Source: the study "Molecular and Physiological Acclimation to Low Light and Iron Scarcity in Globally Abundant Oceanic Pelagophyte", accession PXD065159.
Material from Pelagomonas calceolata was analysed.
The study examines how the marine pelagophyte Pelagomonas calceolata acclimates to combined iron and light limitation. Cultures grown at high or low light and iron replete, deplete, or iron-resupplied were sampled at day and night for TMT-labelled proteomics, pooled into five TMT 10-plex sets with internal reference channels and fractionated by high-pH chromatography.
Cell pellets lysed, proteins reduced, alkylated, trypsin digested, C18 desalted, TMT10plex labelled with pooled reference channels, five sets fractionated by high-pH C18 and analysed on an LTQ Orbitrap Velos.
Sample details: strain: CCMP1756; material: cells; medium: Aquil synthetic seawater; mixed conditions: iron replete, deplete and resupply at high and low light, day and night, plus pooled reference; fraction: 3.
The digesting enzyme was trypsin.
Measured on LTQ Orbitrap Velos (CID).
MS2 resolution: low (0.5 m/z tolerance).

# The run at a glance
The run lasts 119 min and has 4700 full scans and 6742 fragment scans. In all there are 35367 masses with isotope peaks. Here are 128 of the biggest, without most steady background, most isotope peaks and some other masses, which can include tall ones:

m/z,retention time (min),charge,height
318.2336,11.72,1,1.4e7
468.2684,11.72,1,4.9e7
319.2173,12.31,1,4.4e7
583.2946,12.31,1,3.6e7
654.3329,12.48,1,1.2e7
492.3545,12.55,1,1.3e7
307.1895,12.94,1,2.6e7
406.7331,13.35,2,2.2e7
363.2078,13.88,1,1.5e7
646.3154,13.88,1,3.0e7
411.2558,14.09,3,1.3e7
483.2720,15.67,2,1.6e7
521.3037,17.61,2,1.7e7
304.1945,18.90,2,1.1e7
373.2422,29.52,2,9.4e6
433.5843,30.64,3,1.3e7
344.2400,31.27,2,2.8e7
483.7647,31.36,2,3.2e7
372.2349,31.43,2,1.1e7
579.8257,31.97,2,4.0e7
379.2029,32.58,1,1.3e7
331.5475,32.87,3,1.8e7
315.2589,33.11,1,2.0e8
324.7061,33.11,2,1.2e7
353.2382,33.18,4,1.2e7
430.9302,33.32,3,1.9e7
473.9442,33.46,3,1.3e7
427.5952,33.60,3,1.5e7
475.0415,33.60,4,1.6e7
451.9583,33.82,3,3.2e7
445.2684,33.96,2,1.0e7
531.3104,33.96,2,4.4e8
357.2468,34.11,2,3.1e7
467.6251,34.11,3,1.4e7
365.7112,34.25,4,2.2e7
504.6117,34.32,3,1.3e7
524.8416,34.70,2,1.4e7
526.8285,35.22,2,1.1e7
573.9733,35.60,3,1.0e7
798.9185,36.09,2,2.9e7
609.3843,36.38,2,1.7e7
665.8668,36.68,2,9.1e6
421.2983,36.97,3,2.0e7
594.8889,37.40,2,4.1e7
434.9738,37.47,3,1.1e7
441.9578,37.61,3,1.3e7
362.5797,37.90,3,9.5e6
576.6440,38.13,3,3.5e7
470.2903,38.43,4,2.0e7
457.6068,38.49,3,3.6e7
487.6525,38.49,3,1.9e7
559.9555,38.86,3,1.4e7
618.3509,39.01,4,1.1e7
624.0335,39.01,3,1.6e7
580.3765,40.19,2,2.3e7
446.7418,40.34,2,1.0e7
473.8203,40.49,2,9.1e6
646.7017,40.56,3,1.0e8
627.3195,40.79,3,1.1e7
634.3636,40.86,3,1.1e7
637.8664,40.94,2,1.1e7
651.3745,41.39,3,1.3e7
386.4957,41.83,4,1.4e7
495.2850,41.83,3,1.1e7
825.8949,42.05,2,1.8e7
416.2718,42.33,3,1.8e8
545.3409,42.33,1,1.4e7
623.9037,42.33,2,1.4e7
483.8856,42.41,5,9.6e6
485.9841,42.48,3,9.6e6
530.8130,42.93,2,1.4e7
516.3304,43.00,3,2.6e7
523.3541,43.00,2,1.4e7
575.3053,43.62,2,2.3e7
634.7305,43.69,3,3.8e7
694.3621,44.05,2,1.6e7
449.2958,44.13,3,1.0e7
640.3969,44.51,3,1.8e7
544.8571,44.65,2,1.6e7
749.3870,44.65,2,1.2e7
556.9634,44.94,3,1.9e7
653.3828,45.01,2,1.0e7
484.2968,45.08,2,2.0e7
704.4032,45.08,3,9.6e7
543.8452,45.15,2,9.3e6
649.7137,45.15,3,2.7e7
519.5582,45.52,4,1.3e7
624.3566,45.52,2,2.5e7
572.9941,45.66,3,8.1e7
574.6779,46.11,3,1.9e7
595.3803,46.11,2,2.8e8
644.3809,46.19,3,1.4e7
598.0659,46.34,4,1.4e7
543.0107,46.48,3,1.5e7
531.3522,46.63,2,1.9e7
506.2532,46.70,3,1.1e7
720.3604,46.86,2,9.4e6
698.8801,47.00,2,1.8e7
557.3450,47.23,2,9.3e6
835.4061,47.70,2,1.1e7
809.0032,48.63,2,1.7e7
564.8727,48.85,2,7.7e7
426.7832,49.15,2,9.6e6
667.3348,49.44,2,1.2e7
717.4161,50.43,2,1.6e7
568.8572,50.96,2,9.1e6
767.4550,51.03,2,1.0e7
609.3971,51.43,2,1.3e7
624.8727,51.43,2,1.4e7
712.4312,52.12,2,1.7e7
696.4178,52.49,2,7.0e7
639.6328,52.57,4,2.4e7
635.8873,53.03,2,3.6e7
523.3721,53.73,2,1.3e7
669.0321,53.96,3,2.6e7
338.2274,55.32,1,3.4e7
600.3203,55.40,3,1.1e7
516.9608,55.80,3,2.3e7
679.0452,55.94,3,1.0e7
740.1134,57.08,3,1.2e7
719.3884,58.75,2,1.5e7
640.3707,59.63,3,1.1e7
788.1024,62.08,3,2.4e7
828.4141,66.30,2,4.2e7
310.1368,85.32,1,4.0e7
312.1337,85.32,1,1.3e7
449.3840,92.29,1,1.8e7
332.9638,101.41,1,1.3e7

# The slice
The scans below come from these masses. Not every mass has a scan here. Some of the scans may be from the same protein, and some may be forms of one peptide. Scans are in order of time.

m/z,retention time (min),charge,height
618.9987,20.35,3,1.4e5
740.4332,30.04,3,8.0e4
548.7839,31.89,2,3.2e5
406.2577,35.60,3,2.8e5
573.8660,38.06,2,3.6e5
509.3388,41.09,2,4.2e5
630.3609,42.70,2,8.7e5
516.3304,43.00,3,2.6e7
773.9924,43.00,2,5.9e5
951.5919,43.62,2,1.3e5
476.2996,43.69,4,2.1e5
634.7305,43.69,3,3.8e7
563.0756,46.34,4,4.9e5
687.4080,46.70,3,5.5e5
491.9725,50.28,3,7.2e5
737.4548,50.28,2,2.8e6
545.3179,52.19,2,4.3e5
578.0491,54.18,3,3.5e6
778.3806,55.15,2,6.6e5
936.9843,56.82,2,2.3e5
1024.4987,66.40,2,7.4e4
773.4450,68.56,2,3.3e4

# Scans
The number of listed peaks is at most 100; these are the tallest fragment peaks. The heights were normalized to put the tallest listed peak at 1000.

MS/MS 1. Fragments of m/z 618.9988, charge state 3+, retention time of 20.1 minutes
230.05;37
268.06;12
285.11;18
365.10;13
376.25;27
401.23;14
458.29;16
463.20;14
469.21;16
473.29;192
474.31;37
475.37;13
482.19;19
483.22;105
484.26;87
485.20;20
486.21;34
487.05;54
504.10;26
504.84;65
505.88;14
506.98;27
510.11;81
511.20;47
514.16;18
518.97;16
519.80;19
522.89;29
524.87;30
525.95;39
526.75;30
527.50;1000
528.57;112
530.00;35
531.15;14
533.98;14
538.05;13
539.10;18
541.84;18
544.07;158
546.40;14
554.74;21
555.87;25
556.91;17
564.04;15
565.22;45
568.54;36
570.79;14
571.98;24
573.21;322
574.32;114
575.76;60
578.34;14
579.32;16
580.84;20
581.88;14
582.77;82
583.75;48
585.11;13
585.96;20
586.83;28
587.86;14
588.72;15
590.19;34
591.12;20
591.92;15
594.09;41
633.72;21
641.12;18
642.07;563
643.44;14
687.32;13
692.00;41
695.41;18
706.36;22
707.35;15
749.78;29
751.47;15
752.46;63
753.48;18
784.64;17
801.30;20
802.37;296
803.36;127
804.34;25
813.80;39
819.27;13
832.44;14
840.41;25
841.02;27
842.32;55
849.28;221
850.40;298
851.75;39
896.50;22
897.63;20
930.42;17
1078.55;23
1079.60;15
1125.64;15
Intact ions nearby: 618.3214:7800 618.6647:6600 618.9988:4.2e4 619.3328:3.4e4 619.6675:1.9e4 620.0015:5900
Peak labels: y_1+ 376.25; y_2+ 473.29; y_8++ 527.50; y_11++ 642.07; b_5+ 573.21; b_8+ 802.37; b_14++ 692.00; b_11++ or y_3+ 544.07; y_2+ 13C 474.31; b_5+ 13C 574.32; b_8+ 13C 803.36
Ranking: {"[+229.1629]-GGGGDGGDGARQPAPK[+229.1629]": "confident"}

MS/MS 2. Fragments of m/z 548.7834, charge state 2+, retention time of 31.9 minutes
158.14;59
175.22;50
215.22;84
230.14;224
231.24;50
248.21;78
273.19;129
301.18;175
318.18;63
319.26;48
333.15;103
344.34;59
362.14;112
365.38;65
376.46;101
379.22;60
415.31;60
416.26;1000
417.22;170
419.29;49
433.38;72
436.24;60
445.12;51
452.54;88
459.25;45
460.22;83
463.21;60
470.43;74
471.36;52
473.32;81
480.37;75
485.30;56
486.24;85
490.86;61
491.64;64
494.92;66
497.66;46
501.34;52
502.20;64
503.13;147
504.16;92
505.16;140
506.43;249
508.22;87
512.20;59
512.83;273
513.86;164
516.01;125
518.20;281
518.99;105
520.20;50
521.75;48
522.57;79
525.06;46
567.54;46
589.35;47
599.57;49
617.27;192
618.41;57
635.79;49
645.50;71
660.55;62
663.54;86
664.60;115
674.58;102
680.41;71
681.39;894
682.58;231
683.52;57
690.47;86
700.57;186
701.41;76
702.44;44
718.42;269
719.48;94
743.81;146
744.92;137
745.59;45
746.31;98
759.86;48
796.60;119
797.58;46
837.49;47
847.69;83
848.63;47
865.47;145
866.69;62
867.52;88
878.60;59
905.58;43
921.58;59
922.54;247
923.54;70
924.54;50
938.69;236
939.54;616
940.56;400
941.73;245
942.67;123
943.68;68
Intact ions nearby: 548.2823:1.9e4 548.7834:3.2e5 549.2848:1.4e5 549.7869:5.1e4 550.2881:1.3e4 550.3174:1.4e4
Peak labels: y_1+ 175.22; y_3+ 379.22; y_4+ 480.37; y_6+ 681.39; b_1+ 301.18; b_2+ 416.26; b_4+ 617.27; b_5+ 718.42; b_6+ 865.47; b_7+ 922.54; y_1-NH3+ 158.14; a_1+ 273.19; a_4+ 589.35; a_6+ 837.49; b_2+ 13C 417.22; b_4+ 13C 618.41; y_6+ 13C 682.58; b_5+ 13C 719.48; b_7+ 13C 923.54
Ranking: {"[+229.1629]-ADNSTFGR": "confident"}

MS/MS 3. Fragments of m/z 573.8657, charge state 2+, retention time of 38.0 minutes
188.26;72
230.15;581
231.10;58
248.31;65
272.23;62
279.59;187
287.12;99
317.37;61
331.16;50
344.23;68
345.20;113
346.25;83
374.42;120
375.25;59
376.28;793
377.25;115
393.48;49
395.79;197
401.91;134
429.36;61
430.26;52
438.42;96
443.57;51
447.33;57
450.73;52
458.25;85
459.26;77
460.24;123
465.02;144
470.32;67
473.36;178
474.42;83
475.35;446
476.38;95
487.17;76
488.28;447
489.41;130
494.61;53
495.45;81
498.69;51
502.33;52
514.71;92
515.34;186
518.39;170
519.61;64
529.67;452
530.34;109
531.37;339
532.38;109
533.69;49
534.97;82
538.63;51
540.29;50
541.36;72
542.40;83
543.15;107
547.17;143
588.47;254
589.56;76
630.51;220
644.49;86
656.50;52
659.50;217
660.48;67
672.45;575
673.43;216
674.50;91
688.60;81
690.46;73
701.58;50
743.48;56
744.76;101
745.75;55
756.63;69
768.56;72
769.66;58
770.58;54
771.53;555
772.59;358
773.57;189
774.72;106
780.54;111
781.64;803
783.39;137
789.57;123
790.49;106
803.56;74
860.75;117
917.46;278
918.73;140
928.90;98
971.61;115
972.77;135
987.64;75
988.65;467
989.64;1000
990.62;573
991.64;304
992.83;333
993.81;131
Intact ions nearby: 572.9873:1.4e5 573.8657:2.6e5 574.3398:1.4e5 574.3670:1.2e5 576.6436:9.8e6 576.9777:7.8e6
Peak labels: y_1+ 376.28; y_2+ 475.35; y_3+ 588.47; y_4+ 659.50; y_5+ 773.57; b_1+ 287.12; b_3+ 488.28; b_5+ 672.45; b_6+ 771.53; b_3-H2O+ 470.32; b_4-H2O+ 541.36; b_4-NH3+ 542.40; a_3+ 460.24; a_6+ 743.48; y_1+ 13C 377.25; y_2+ 13C 476.38; b_3+ 13C 489.41; y_3+ 13C 589.56; y_4+ 13C 660.48; b_5+ 13C 673.43; b_6+ 13C 772.59; y_5+ 13C 774.72
Ranking: {"[+229.1629]-GSNALVK[+229.1629]": "probable"}

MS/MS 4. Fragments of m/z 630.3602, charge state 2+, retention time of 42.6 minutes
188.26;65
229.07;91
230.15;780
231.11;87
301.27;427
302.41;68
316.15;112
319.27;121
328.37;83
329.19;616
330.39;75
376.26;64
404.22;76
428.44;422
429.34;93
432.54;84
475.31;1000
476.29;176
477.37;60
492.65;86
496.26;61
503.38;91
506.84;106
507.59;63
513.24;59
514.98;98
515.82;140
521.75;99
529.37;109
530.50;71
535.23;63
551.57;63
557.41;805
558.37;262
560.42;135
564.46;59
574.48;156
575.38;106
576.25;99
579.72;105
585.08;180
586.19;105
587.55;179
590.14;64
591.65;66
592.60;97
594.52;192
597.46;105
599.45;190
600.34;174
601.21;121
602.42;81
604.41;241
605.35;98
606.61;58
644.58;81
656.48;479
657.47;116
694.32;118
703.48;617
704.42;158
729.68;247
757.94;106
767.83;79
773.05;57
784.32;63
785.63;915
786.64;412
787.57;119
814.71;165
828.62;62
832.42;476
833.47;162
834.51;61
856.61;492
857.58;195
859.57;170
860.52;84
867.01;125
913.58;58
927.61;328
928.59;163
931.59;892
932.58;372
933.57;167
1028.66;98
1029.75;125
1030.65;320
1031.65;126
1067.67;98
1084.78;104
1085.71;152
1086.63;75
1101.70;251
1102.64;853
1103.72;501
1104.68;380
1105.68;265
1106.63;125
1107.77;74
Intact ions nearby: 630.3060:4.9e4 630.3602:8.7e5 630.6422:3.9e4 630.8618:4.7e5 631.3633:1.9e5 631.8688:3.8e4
Peak labels: y_4+ 404.22; y_5+ 475.31; y_6+ 604.41; y_7+ 703.48; y_8+ 832.42; y_9+ 931.59; b_1+ 329.19; b_2+ 428.44; b_3+ 557.41; b_4+ 656.48; b_5+ 785.63; b_6+ 856.61; b_7+ 927.61; b_8+ 1028.66; b_9+ 1085.71; y_9-H2O+ 913.58; b_9-H2O+ 1067.67; a_1+ 301.27; a_3+ 529.37; a_6+ 828.62; b_2+ 13C 429.34; y_5+ 13C 476.29; b_3+ 13C 558.37; y_6+ 13C 605.35; b_4+ 13C 657.47; y_7+ 13C 704.42; b_5+ 13C 786.64; y_8+ 13C 833.47; b_6+ 13C 857.58; b_7+ 13C 928.59; y_9+ 13C 932.58; b_9+ 13C 1086.63
Ranking: {"[+229.1629]-VVEVEAATGR": "confident"}

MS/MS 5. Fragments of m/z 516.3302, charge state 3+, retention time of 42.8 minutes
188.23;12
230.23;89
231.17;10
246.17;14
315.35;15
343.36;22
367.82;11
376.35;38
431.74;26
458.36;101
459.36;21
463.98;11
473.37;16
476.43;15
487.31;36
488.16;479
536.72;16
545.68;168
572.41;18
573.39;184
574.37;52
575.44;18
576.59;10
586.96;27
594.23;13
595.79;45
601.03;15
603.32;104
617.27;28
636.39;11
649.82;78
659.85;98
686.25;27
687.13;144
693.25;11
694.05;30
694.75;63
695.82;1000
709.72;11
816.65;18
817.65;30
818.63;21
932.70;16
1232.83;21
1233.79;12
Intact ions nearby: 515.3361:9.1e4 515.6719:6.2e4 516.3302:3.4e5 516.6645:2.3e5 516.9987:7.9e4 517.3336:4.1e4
Peak labels: y_1+ 376.35; y_4++ 488.16; y_5++ 545.68; y_6++ 603.32; b_1+ 343.36; b_2+ 458.36; b_3+ 573.39; b_2+ 13C 459.36; b_3+ 13C 574.37
Ranking: {"[+229.1629]-IDDLQK[+229.1629]K[+229.1629]": "probable"}

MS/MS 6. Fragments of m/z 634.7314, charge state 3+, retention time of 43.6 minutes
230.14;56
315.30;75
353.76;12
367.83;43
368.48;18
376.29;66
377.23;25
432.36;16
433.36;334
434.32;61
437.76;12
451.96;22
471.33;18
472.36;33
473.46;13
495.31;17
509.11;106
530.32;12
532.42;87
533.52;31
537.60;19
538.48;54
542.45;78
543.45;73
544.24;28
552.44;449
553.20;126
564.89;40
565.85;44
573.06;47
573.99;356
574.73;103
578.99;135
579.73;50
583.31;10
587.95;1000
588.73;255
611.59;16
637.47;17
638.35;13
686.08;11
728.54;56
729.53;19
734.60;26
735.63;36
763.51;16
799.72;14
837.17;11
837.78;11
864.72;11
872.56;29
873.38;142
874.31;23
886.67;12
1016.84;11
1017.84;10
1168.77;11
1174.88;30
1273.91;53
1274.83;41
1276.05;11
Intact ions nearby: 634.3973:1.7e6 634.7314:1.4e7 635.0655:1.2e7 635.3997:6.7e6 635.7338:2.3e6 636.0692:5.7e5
Peak labels: y_1+ 376.29; y_2+ 433.36; y_3+ 532.42; y_4++ 315.30; y_5+ 728.54; y_10+ 1168.77; b_2+ 734.60; b_2++ 367.83; b_4++ 451.96; b_5++ 509.11; b_6++ 552.44; b_7+ 1174.88; b_7++ 587.95; b_8+ 1273.91; b_10++ 735.63; b_7-H2O++ 578.99; y_2+ 13C 434.32; y_3+ 13C 533.52; y_5+ 13C 729.53; b_8+ 13C 1274.83
Ranking: {"[+229.1629]-FK[+229.1629]PANSAVPVGK[+229.1629]": "confident"}

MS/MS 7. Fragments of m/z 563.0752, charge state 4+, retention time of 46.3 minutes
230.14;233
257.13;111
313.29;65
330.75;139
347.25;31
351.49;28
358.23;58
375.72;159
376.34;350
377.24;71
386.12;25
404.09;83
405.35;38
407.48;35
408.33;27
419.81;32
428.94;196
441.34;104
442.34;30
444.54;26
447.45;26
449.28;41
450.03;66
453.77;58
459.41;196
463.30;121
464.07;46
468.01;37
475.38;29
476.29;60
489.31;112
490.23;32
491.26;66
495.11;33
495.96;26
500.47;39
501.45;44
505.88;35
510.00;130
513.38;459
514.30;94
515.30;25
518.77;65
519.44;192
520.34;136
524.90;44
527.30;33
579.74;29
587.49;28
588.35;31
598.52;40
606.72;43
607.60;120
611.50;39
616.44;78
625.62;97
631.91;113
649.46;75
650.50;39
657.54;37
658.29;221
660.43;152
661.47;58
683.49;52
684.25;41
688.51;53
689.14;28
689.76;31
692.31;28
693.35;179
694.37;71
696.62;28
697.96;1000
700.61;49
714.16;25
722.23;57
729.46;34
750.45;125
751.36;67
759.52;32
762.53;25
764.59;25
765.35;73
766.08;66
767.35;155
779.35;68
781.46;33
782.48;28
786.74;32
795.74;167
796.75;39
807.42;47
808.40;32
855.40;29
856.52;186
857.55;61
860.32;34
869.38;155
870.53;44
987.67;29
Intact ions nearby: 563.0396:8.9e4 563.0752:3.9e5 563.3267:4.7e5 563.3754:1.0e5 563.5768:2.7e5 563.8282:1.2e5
Peak labels: y_1+ 376.34; y_2+ 513.38; y_2++ 257.13; y_3+ 660.43; y_3++ 330.75; y_4+ 759.52; y_5+ 856.52; y_5++ 428.94; y_6++ 607.60; y_7++ 658.29; b_1+ 358.23; b_2+ 489.31; b_4+ 693.35; b_5++ 375.72; b_6+ 807.42; b_11++ 795.74; b_12++ 869.38; b_7-H2O++ 459.41; b_8-H2O++ 510.00; b_13+++ or y_13-H2O+++ 625.62; b_5+ or y_9++ 750.45; y_1+ 13C 377.24; b_2+ 13C 490.23; y_2+ 13C 514.30; y_3+ 13C 661.47; b_4+ 13C 694.37; y_5+ 13C 857.55
Ranking: {"[+229.1629]-QMGFGGQTK[+229.1629]PVFHK[+229.1629]": "confident"}

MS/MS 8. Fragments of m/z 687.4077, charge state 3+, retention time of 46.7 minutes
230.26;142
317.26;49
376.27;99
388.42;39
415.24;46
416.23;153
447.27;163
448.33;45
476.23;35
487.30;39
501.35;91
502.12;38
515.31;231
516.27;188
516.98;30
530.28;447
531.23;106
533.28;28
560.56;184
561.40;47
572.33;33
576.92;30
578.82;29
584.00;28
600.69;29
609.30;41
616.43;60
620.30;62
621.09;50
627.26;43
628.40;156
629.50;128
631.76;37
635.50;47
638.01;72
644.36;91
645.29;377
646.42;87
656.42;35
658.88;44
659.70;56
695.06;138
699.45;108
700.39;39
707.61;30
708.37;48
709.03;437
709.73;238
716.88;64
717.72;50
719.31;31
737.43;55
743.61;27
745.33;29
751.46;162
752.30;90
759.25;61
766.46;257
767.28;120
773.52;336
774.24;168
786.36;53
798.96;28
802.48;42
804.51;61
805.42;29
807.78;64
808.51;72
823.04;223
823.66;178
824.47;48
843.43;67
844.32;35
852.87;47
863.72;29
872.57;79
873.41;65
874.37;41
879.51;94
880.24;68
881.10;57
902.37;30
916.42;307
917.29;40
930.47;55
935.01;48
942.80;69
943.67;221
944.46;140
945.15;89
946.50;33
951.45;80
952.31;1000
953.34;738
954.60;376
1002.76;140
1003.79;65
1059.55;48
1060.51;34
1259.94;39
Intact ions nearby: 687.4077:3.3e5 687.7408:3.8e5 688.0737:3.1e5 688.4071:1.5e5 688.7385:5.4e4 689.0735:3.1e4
Peak labels: y_5+ 644.36; y_6++ 501.35; y_8++ 609.30; y_9++ 638.01; y_11++ 716.88; y_14++ 872.57; b_1+ 317.26; b_4+ 628.40; b_5+ 699.45; b_7+ 843.43; b_8+ 930.47; b_9+ 1059.55; b_9++ 530.28; b_10++ 709.03; b_13++ 879.51; b_14++ 943.67; a_3+ 487.30; y_3+ or b_2+ 416.23; y_4+ or b_3+ 515.31; y_12++ or b_11++ 773.52; y_13++ or b_12++ 823.04; b_5+ 13C 700.39; b_7+ 13C 844.32; b_9+ 13C 1060.51
Ranking: {"[+229.1629]-SVVLASGSEK[+229.1629]EVLQR": "confident"}

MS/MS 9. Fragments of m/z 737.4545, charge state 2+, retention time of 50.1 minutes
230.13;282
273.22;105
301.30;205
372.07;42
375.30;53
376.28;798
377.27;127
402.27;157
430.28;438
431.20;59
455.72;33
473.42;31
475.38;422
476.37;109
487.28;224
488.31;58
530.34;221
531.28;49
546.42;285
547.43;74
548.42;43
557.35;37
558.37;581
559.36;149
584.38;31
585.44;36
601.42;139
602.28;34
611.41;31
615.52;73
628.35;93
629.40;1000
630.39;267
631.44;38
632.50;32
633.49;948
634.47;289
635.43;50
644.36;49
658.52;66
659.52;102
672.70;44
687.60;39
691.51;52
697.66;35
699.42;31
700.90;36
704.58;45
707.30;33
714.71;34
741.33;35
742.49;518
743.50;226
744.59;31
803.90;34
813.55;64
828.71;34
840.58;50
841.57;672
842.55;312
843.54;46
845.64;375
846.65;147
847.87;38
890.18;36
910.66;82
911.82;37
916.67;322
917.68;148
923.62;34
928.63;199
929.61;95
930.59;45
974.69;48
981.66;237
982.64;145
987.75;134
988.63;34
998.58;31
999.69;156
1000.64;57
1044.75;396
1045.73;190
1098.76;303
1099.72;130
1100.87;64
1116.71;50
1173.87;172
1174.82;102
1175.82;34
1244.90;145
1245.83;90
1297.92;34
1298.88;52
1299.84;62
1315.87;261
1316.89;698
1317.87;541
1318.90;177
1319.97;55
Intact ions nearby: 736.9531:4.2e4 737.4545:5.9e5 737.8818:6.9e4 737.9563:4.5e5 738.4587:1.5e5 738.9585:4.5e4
Peak labels: y_1+ 376.28; y_2+ 475.38; y_3+ 546.42; y_4+ 633.49; y_6+ 845.64; y_7+ 916.67; y_8+ 987.75; y_9+ 1044.75; y_10+ 1173.87; b_1+ 301.30; b_2+ 430.28; b_3+ 487.28; b_4+ 558.37; b_5+ 629.40; b_6+ 742.49; b_7+ 841.57; b_8+ 928.63; b_9+ 999.69; b_10+ 1098.76; y_4-H2O+ 615.52; b_5-H2O+ 611.41; b_8-H2O+ 910.66; b_9-H2O+ 981.66; a_1+ 273.22; a_2+ 402.27; a_4+ 530.34; a_5+ 601.42; a_7+ 813.55; y_1+ 13C 377.27; b_2+ 13C 431.20; y_2+ 13C 476.37; b_3+ 13C 488.31; y_3+ 13C 547.43; b_4+ 13C 559.36; b_5+ 13C 630.39; y_4+ 13C 634.47; b_6+ 13C 743.50; b_7+ 13C 842.55; y_6+ 13C 846.65; b_8-H2O+ 13C 911.82; y_7+ 13C 917.68; b_8+ 13C 929.61; b_9-H2O+ 13C 982.64; y_8+ 13C 988.63; b_9+ 13C 1000.64; y_9+ 13C 1045.73; b_10+ 13C 1099.72; y_10+ 13C 1174.82
Ranking: {"[+229.1629]-AEGAALVSAVK[+229.1629]": "confident"}

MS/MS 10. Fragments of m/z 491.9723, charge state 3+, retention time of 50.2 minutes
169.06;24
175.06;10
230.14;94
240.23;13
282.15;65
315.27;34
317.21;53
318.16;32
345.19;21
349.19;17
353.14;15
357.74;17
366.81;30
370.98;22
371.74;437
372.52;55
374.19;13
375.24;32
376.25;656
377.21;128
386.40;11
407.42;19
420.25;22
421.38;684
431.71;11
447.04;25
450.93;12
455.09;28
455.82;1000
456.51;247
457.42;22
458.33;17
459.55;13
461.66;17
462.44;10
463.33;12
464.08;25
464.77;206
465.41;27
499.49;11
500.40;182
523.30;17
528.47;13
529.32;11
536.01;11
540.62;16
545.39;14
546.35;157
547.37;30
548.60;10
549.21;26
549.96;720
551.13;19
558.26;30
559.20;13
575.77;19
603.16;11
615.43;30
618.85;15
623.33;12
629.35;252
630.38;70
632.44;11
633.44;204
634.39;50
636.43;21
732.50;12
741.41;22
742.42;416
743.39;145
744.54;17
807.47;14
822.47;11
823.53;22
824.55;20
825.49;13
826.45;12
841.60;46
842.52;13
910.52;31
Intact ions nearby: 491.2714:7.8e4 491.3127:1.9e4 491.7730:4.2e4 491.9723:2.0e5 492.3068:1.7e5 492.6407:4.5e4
The same neutral mass as scan 9, in a different charge state and at about the same time. Shared peaks include that scan's b_4+, b_5+, b_6+, b_7+, y_1+, y_3+ and y_4+.
Peak labels: y_1+ 376.25; y_3+ 546.35; y_4+ 633.44; y_4++ 317.21; y_5++ 366.81; b_4+ 558.26; b_5+ 629.35; b_5++ 315.27; b_6+ 742.42; b_6++ 371.74; b_7+ 841.60; b_7++ 421.38; b_8++ 464.77; b_9++ 500.40; b_10++ 549.96; y_4-H2O+ 615.43; b_7-H2O+ 823.53; b_8-H2O+ 910.52; b_8-H2O++ 455.82; y_1+ 13C 377.21; y_3+ 13C 547.37; b_4+ 13C 559.20; b_5+ 13C 630.38; y_4+ 13C 634.39; b_6+ 13C 743.39; b_7+ 13C 842.52
Ranking: {"[+229.1629]-AEGAALVSAVK[+229.1629]": "confident"}

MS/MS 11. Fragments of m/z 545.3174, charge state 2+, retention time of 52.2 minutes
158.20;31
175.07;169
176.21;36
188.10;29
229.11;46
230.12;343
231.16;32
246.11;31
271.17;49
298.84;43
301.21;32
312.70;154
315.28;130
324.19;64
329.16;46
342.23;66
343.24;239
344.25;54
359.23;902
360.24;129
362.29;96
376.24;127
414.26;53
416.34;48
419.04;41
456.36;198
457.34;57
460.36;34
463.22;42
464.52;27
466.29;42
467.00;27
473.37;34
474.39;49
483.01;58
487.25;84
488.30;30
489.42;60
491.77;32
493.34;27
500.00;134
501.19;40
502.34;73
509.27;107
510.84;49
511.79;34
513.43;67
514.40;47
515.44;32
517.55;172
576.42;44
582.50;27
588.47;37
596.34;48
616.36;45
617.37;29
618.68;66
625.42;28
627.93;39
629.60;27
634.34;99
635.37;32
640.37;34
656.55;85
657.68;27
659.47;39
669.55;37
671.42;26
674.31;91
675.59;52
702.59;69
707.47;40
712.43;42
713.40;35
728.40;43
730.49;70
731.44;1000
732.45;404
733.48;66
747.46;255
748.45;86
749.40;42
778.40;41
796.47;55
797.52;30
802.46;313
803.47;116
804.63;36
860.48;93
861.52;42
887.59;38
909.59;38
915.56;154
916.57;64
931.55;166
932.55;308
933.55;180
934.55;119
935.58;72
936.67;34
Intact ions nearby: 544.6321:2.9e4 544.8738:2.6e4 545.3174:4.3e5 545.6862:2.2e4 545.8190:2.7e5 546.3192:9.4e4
Peak labels: y_1+ 175.07; y_3+ 359.23; y_4+ 474.39; y_5+ 634.34; y_6+ 747.46; b_1+ 343.24; b_2+ 456.36; b_4+ 731.44; b_5+ 802.46; b_6+ 915.56; y_2-NH3+ 271.17; y_3-NH3+ 342.23; a_1+ 315.28; a_3+ 588.47; y_3+ 13C 360.24; y_5+ 13C 635.37; b_4+ 13C 732.45; y_6+ 13C 748.45; b_5+ 13C 803.47; b_6+ 13C 916.57
Ranking: {"[+229.1629]-IIC[+57.0215]DALR": "confident"}

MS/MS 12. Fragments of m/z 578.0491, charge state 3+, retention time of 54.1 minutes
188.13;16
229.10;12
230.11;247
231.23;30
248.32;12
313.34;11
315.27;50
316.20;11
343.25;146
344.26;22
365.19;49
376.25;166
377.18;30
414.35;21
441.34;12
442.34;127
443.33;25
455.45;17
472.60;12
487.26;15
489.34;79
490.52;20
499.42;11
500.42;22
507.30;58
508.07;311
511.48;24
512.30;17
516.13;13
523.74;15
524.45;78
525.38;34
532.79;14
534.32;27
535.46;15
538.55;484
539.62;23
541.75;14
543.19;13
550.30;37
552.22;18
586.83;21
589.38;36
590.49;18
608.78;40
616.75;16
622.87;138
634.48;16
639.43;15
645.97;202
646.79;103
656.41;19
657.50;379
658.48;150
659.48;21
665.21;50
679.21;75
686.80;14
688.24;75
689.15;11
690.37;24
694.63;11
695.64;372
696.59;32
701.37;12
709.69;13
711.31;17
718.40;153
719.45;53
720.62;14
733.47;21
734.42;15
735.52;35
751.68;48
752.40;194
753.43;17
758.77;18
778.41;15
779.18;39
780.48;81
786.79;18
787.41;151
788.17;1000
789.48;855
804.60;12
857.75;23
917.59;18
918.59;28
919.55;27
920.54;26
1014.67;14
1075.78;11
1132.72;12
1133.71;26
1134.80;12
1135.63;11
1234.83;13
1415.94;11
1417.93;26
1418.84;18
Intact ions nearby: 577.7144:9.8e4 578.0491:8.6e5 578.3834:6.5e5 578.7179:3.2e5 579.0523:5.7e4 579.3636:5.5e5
Peak labels: y_1+ 376.25; y_2+ 489.34; y_4+ 657.50; y_5++ 508.07; y_7++ 645.97; y_8++ 695.64; b_1+ 343.25; b_2+ 442.34; b_3+ 589.38; b_4+ 718.40; b_5++ 538.55; b_6++ 586.83; b_7++ 622.87; b_8++ 679.21; a_1+ 315.27; a_2+ 414.35; y_1+ 13C 377.18; b_2+ 13C 443.33; y_2+ 13C 490.52; b_3+ 13C 590.49; y_4+ 13C 658.48; b_4+ 13C 719.45
Ranking: {"[+229.1629]-LVFEK[+229.1629]PAIK[+229.1629]": "confident"}

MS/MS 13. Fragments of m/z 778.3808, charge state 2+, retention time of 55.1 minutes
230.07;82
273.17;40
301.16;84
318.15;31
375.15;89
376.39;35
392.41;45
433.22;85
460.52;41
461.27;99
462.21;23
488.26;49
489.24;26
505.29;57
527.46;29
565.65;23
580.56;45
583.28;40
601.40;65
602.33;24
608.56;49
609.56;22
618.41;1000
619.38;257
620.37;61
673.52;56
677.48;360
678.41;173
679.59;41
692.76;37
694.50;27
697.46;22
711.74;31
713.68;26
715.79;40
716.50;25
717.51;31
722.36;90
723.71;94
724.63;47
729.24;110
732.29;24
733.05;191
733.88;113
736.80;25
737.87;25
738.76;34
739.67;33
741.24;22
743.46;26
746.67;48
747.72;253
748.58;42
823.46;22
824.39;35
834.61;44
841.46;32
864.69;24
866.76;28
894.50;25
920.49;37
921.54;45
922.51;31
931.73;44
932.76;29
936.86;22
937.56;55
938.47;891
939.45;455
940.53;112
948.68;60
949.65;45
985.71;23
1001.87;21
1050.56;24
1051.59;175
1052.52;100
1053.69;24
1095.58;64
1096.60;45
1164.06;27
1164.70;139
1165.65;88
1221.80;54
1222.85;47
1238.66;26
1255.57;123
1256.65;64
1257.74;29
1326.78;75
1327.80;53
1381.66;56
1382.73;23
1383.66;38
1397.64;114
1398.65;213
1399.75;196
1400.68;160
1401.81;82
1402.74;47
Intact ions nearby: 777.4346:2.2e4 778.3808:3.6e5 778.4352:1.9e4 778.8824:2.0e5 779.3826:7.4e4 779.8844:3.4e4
Peak labels: y_4+ 505.29; y_5+ 618.41; y_9+ 1095.58; y_10+ 1255.57; b_1+ 301.16; b_2+ 461.27; b_4+ 722.36; b_5+ 823.46; b_6+ 938.47; b_7+ 1051.59; b_8+ 1164.70; b_10+ 1381.66; y_2-NH3+ 318.15; y_3-NH3+ 375.15; y_4-NH3+ 488.26; y_5-NH3+ 601.40; y_10-NH3+ 1238.66; b_6-H2O+ 920.49; a_1+ 273.17; a_2+ 433.22; b_2+ 13C 462.21; y_5-NH3+ 13C 602.33; y_5+ 13C 619.38; b_6+ 13C 939.45; b_7+ 13C 1052.52; y_9+ 13C 1096.60; b_8+ 13C 1165.65; y_10+ 13C 1256.65; b_10+ 13C 1382.73
Ranking: {"[+229.1629]-AC[+57.0215]FNTDLLGC[+57.0215]R": "confident"}

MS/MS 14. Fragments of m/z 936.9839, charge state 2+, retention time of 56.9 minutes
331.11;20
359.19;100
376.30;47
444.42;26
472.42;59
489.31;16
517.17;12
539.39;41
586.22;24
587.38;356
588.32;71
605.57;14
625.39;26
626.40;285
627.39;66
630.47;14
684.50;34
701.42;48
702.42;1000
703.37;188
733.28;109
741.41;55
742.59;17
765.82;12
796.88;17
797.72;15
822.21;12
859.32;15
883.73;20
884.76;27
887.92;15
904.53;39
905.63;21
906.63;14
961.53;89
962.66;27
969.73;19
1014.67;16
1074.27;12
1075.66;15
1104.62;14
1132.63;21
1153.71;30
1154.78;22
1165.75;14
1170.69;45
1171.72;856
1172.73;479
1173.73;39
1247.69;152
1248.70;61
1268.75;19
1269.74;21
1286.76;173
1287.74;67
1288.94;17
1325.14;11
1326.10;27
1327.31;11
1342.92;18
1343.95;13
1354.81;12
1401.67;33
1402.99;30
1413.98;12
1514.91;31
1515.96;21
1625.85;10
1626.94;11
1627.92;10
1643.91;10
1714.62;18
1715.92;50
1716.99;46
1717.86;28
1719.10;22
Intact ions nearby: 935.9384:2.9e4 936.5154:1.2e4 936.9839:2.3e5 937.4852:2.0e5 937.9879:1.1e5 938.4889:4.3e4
Peak labels: y_1+ 376.30; y_2+ 539.39; y_3+ 626.40; y_4+ 741.41; y_5+ 904.53; y_6+ 961.53; y_8+ 1171.72; y_9+ 1286.76; y_10+ 1401.67; y_10++ 701.42; y_11+ 1514.91; b_1+ 359.19; b_2+ 472.42; b_3+ 587.38; b_4+ 702.42; b_8+ 1132.63; b_9+ 1247.69; y_8-H2O+ 1153.71; y_9-NH3+ 1269.74; b_4-H2O+ 684.50; a_2+ 444.42; b_3+ 13C 588.32; y_3+ 13C 627.39; b_4+ 13C 703.37; y_4+ 13C 742.59; y_5+ 13C 905.63; y_6+ 13C 962.66; y_8-H2O+ 13C 1154.78; y_8+ 13C 1172.73; b_9+ 13C 1248.70; y_9+ 13C 1287.74; y_11+ 13C 1515.96
Ranking: {"[+229.1629]-EIDDPLGYDSYK[+229.1629]": "confident"}

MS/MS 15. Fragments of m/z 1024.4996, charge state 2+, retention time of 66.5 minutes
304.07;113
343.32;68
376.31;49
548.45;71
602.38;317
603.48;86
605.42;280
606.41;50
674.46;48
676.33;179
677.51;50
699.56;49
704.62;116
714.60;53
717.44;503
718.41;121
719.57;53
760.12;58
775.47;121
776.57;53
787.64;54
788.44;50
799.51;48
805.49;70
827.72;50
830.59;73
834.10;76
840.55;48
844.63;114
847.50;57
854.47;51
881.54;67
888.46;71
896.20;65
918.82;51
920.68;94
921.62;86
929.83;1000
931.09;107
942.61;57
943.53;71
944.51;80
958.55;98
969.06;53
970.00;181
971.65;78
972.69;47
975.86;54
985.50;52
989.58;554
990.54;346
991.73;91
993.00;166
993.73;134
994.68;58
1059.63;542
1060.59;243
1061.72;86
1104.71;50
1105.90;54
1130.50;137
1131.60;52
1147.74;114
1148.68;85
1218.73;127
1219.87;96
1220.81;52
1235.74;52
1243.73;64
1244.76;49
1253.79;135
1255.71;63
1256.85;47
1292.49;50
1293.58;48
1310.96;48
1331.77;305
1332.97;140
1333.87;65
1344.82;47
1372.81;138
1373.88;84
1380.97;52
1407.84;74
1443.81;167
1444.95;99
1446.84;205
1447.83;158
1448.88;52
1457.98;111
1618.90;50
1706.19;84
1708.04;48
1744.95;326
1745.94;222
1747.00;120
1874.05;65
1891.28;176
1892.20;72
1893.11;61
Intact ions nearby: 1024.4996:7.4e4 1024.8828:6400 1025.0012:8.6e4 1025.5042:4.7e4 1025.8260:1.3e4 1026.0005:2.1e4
Peak labels: y_6+ 676.33; y_7+ 805.49; y_9+ 989.58; y_10+ 1104.71; y_11+ 1218.73; y_12+ 1331.77; y_13+ 1446.84; y_15+ 1618.90; b_1+ 343.32; b_4+ 602.38; b_5+ 717.44; b_6+ 830.59; b_7+ 944.51; b_8+ 1059.63; b_10+ 1243.73; b_11+ 1372.81; b_15+ 1744.95; b_16+ 1874.05; y_9-H2O+ 971.65; y_16-H2O++ 844.63; b_5-H2O+ 699.56; a_11+ 1344.82; b_4+ 13C 603.48; y_6+ 13C 677.51; b_5+ 13C 718.41; y_9-H2O+ 13C 972.69; y_9+ 13C 990.54; b_8+ 13C 1060.59; y_11+ 13C 1219.87; b_10+ 13C 1244.76; y_12+ 13C 1332.97; b_11+ 13C 1373.88; y_13+ 13C 1447.83; b_15+ 13C 1745.94
Ranking: {"[+229.1629]-LSGDDLNDALESLGDER": "confident"}

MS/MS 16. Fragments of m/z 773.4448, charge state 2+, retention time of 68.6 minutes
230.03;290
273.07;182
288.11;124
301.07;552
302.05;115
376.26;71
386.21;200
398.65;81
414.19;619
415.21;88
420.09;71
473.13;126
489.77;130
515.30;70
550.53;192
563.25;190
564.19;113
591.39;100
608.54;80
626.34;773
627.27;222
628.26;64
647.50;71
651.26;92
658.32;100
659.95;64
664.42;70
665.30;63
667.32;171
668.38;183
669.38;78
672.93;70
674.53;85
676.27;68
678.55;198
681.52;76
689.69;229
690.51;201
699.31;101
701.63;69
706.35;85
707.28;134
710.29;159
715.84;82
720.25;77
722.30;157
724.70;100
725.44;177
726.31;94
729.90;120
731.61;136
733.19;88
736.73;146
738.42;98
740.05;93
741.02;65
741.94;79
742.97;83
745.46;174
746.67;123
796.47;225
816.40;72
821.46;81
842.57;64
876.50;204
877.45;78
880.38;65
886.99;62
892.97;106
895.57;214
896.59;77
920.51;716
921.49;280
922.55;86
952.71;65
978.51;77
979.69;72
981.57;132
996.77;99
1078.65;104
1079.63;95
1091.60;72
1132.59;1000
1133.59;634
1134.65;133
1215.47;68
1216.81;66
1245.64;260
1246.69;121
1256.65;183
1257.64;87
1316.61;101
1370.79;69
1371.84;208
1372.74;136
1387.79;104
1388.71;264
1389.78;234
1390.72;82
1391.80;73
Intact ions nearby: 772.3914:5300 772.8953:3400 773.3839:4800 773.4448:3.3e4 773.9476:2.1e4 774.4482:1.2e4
Peak labels: y_5+ 651.26; y_7+ 821.46; y_8+ 920.51; y_10+ 1132.59; y_11+ 1245.64; b_1+ 301.07; b_2+ 414.19; b_4+ 626.34; b_5+ 725.44; b_6+ 796.47; b_7+ 895.57; b_10+ 1256.65; b_11+ 1371.84; y_3-NH3+ 420.09; b_8-H2O+ 978.51; b_9-H2O+ 1091.60; a_2+ 386.21; y_2-NH3+ or a_1+ 273.07; b_2+ 13C 415.21; b_4+ 13C 627.27; b_5+ 13C 726.31; b_7+ 13C 896.59; y_8+ 13C 921.49; y_10+ 13C 1133.59; y_11+ 13C 1246.69; b_10+ 13C 1257.64; b_11+ 13C 1372.74
Ranking: {"[+229.1629]-ALPDVAVTIFDR": "confident"}

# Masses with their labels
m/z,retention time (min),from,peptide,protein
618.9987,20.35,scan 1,[+229.1629]-GGGGDGGDGARQPAPK[+229.1629],Uncharacterized protein (A0A8J2SJJ2)
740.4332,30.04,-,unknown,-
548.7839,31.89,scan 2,[+229.1629]-ADNSTFGR,"3'(2'),5'-bisphosphate nucleotidase 1 (A0A8J2WUM7)"
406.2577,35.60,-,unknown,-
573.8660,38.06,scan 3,[+229.1629]-GSNALVK[+229.1629],Delta-1-pyrroline-5-carboxylate synthase (A0A8J2SHU9)
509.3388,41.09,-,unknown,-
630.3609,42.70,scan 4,[+229.1629]-VVEVEAATGR,Uncharacterized protein (A0A8J2SJJ2)
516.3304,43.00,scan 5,[+229.1629]-IDDLQK[+229.1629]K[+229.1629],Uncharacterized protein (A0A7S4E5T7)
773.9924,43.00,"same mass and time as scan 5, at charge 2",[+229.1629]-IDDLQK[+229.1629]K[+229.1629],Uncharacterized protein (A0A7S4E5T7)
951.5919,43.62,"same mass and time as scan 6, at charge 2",[+229.1629]-FK[+229.1629]PANSAVPVGK[+229.1629],Uncharacterized protein (A0A7S4E5T7)
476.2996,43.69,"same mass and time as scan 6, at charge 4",[+229.1629]-FK[+229.1629]PANSAVPVGK[+229.1629],Uncharacterized protein (A0A7S4E5T7)
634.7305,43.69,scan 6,[+229.1629]-FK[+229.1629]PANSAVPVGK[+229.1629],Uncharacterized protein (A0A7S4E5T7)
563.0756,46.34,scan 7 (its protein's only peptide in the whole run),[+229.1629]-QMGFGGQTK[+229.1629]PVFHK[+229.1629],60S ribosomal protein L44 (A0A8J2SNQ2) (rests on one peptide)
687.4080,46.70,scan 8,[+229.1629]-SVVLASGSEK[+229.1629]EVLQR,Delta-1-pyrroline-5-carboxylate synthase (A0A8J2SHU9)
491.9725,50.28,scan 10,[+229.1629]-AEGAALVSAVK[+229.1629],Uncharacterized protein (A0A7S4E5T7)
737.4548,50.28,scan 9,[+229.1629]-AEGAALVSAVK[+229.1629],Uncharacterized protein (A0A7S4E5T7)
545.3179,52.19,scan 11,[+229.1629]-IIC[+57.0215]DALR,"3'(2'),5'-bisphosphate nucleotidase 1 (A0A8J2WUM7)"
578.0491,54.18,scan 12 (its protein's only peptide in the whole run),[+229.1629]-LVFEK[+229.1629]PAIK[+229.1629],RRM domain-containing protein (A0A8J2X002) (rests on one peptide)
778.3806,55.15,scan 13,[+229.1629]-AC[+57.0215]FNTDLLGC[+57.0215]R,Uncharacterized protein (A0A8J2SJJ2)
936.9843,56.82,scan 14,[+229.1629]-EIDDPLGYDSYK[+229.1629],"3'(2'),5'-bisphosphate nucleotidase 1 (A0A8J2WUM7)"
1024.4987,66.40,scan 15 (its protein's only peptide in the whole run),[+229.1629]-LSGDDLNDALESLGDER,TAF6 C-terminal HEAT repeat domain-containing protein (A0A8J2SGR1) (rests on one peptide)
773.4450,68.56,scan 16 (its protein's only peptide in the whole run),[+229.1629]-ALPDVAVTIFDR,FAD-binding domain-containing protein (A0A8J2SB69) (rests on one peptide)

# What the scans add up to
- Scans 1, 4 and 13: 3 peptides of Uncharacterized protein (PECAL_3P19630, A0A8J2SJJ2). These scans cover residues 175-195 and 312-327 of its 343 residues.
- Scans 2, 11 and 14: 3 peptides of 3'(2'),5'-bisphosphate nucleotidase 1 (PECAL_2P20630, A0A8J2WUM7). These scans cover residues 3-10, 69-75 and 162-173 of its 330 residues.
- Scans 3 and 8: 2 peptides of Delta-1-pyrroline-5-carboxylate synthase (PECAL_4P00880, A0A8J2SHU9). These scans cover residues 253-267 and 496-502 of its 724 residues.
- Scans 5, 6, 9 and 10: 3 peptides of Uncharacterized protein (PCAL00307_LOCUS6637, A0A7S4E5T7). These scans cover residues 198-216 and 245-255 of its 306 residues.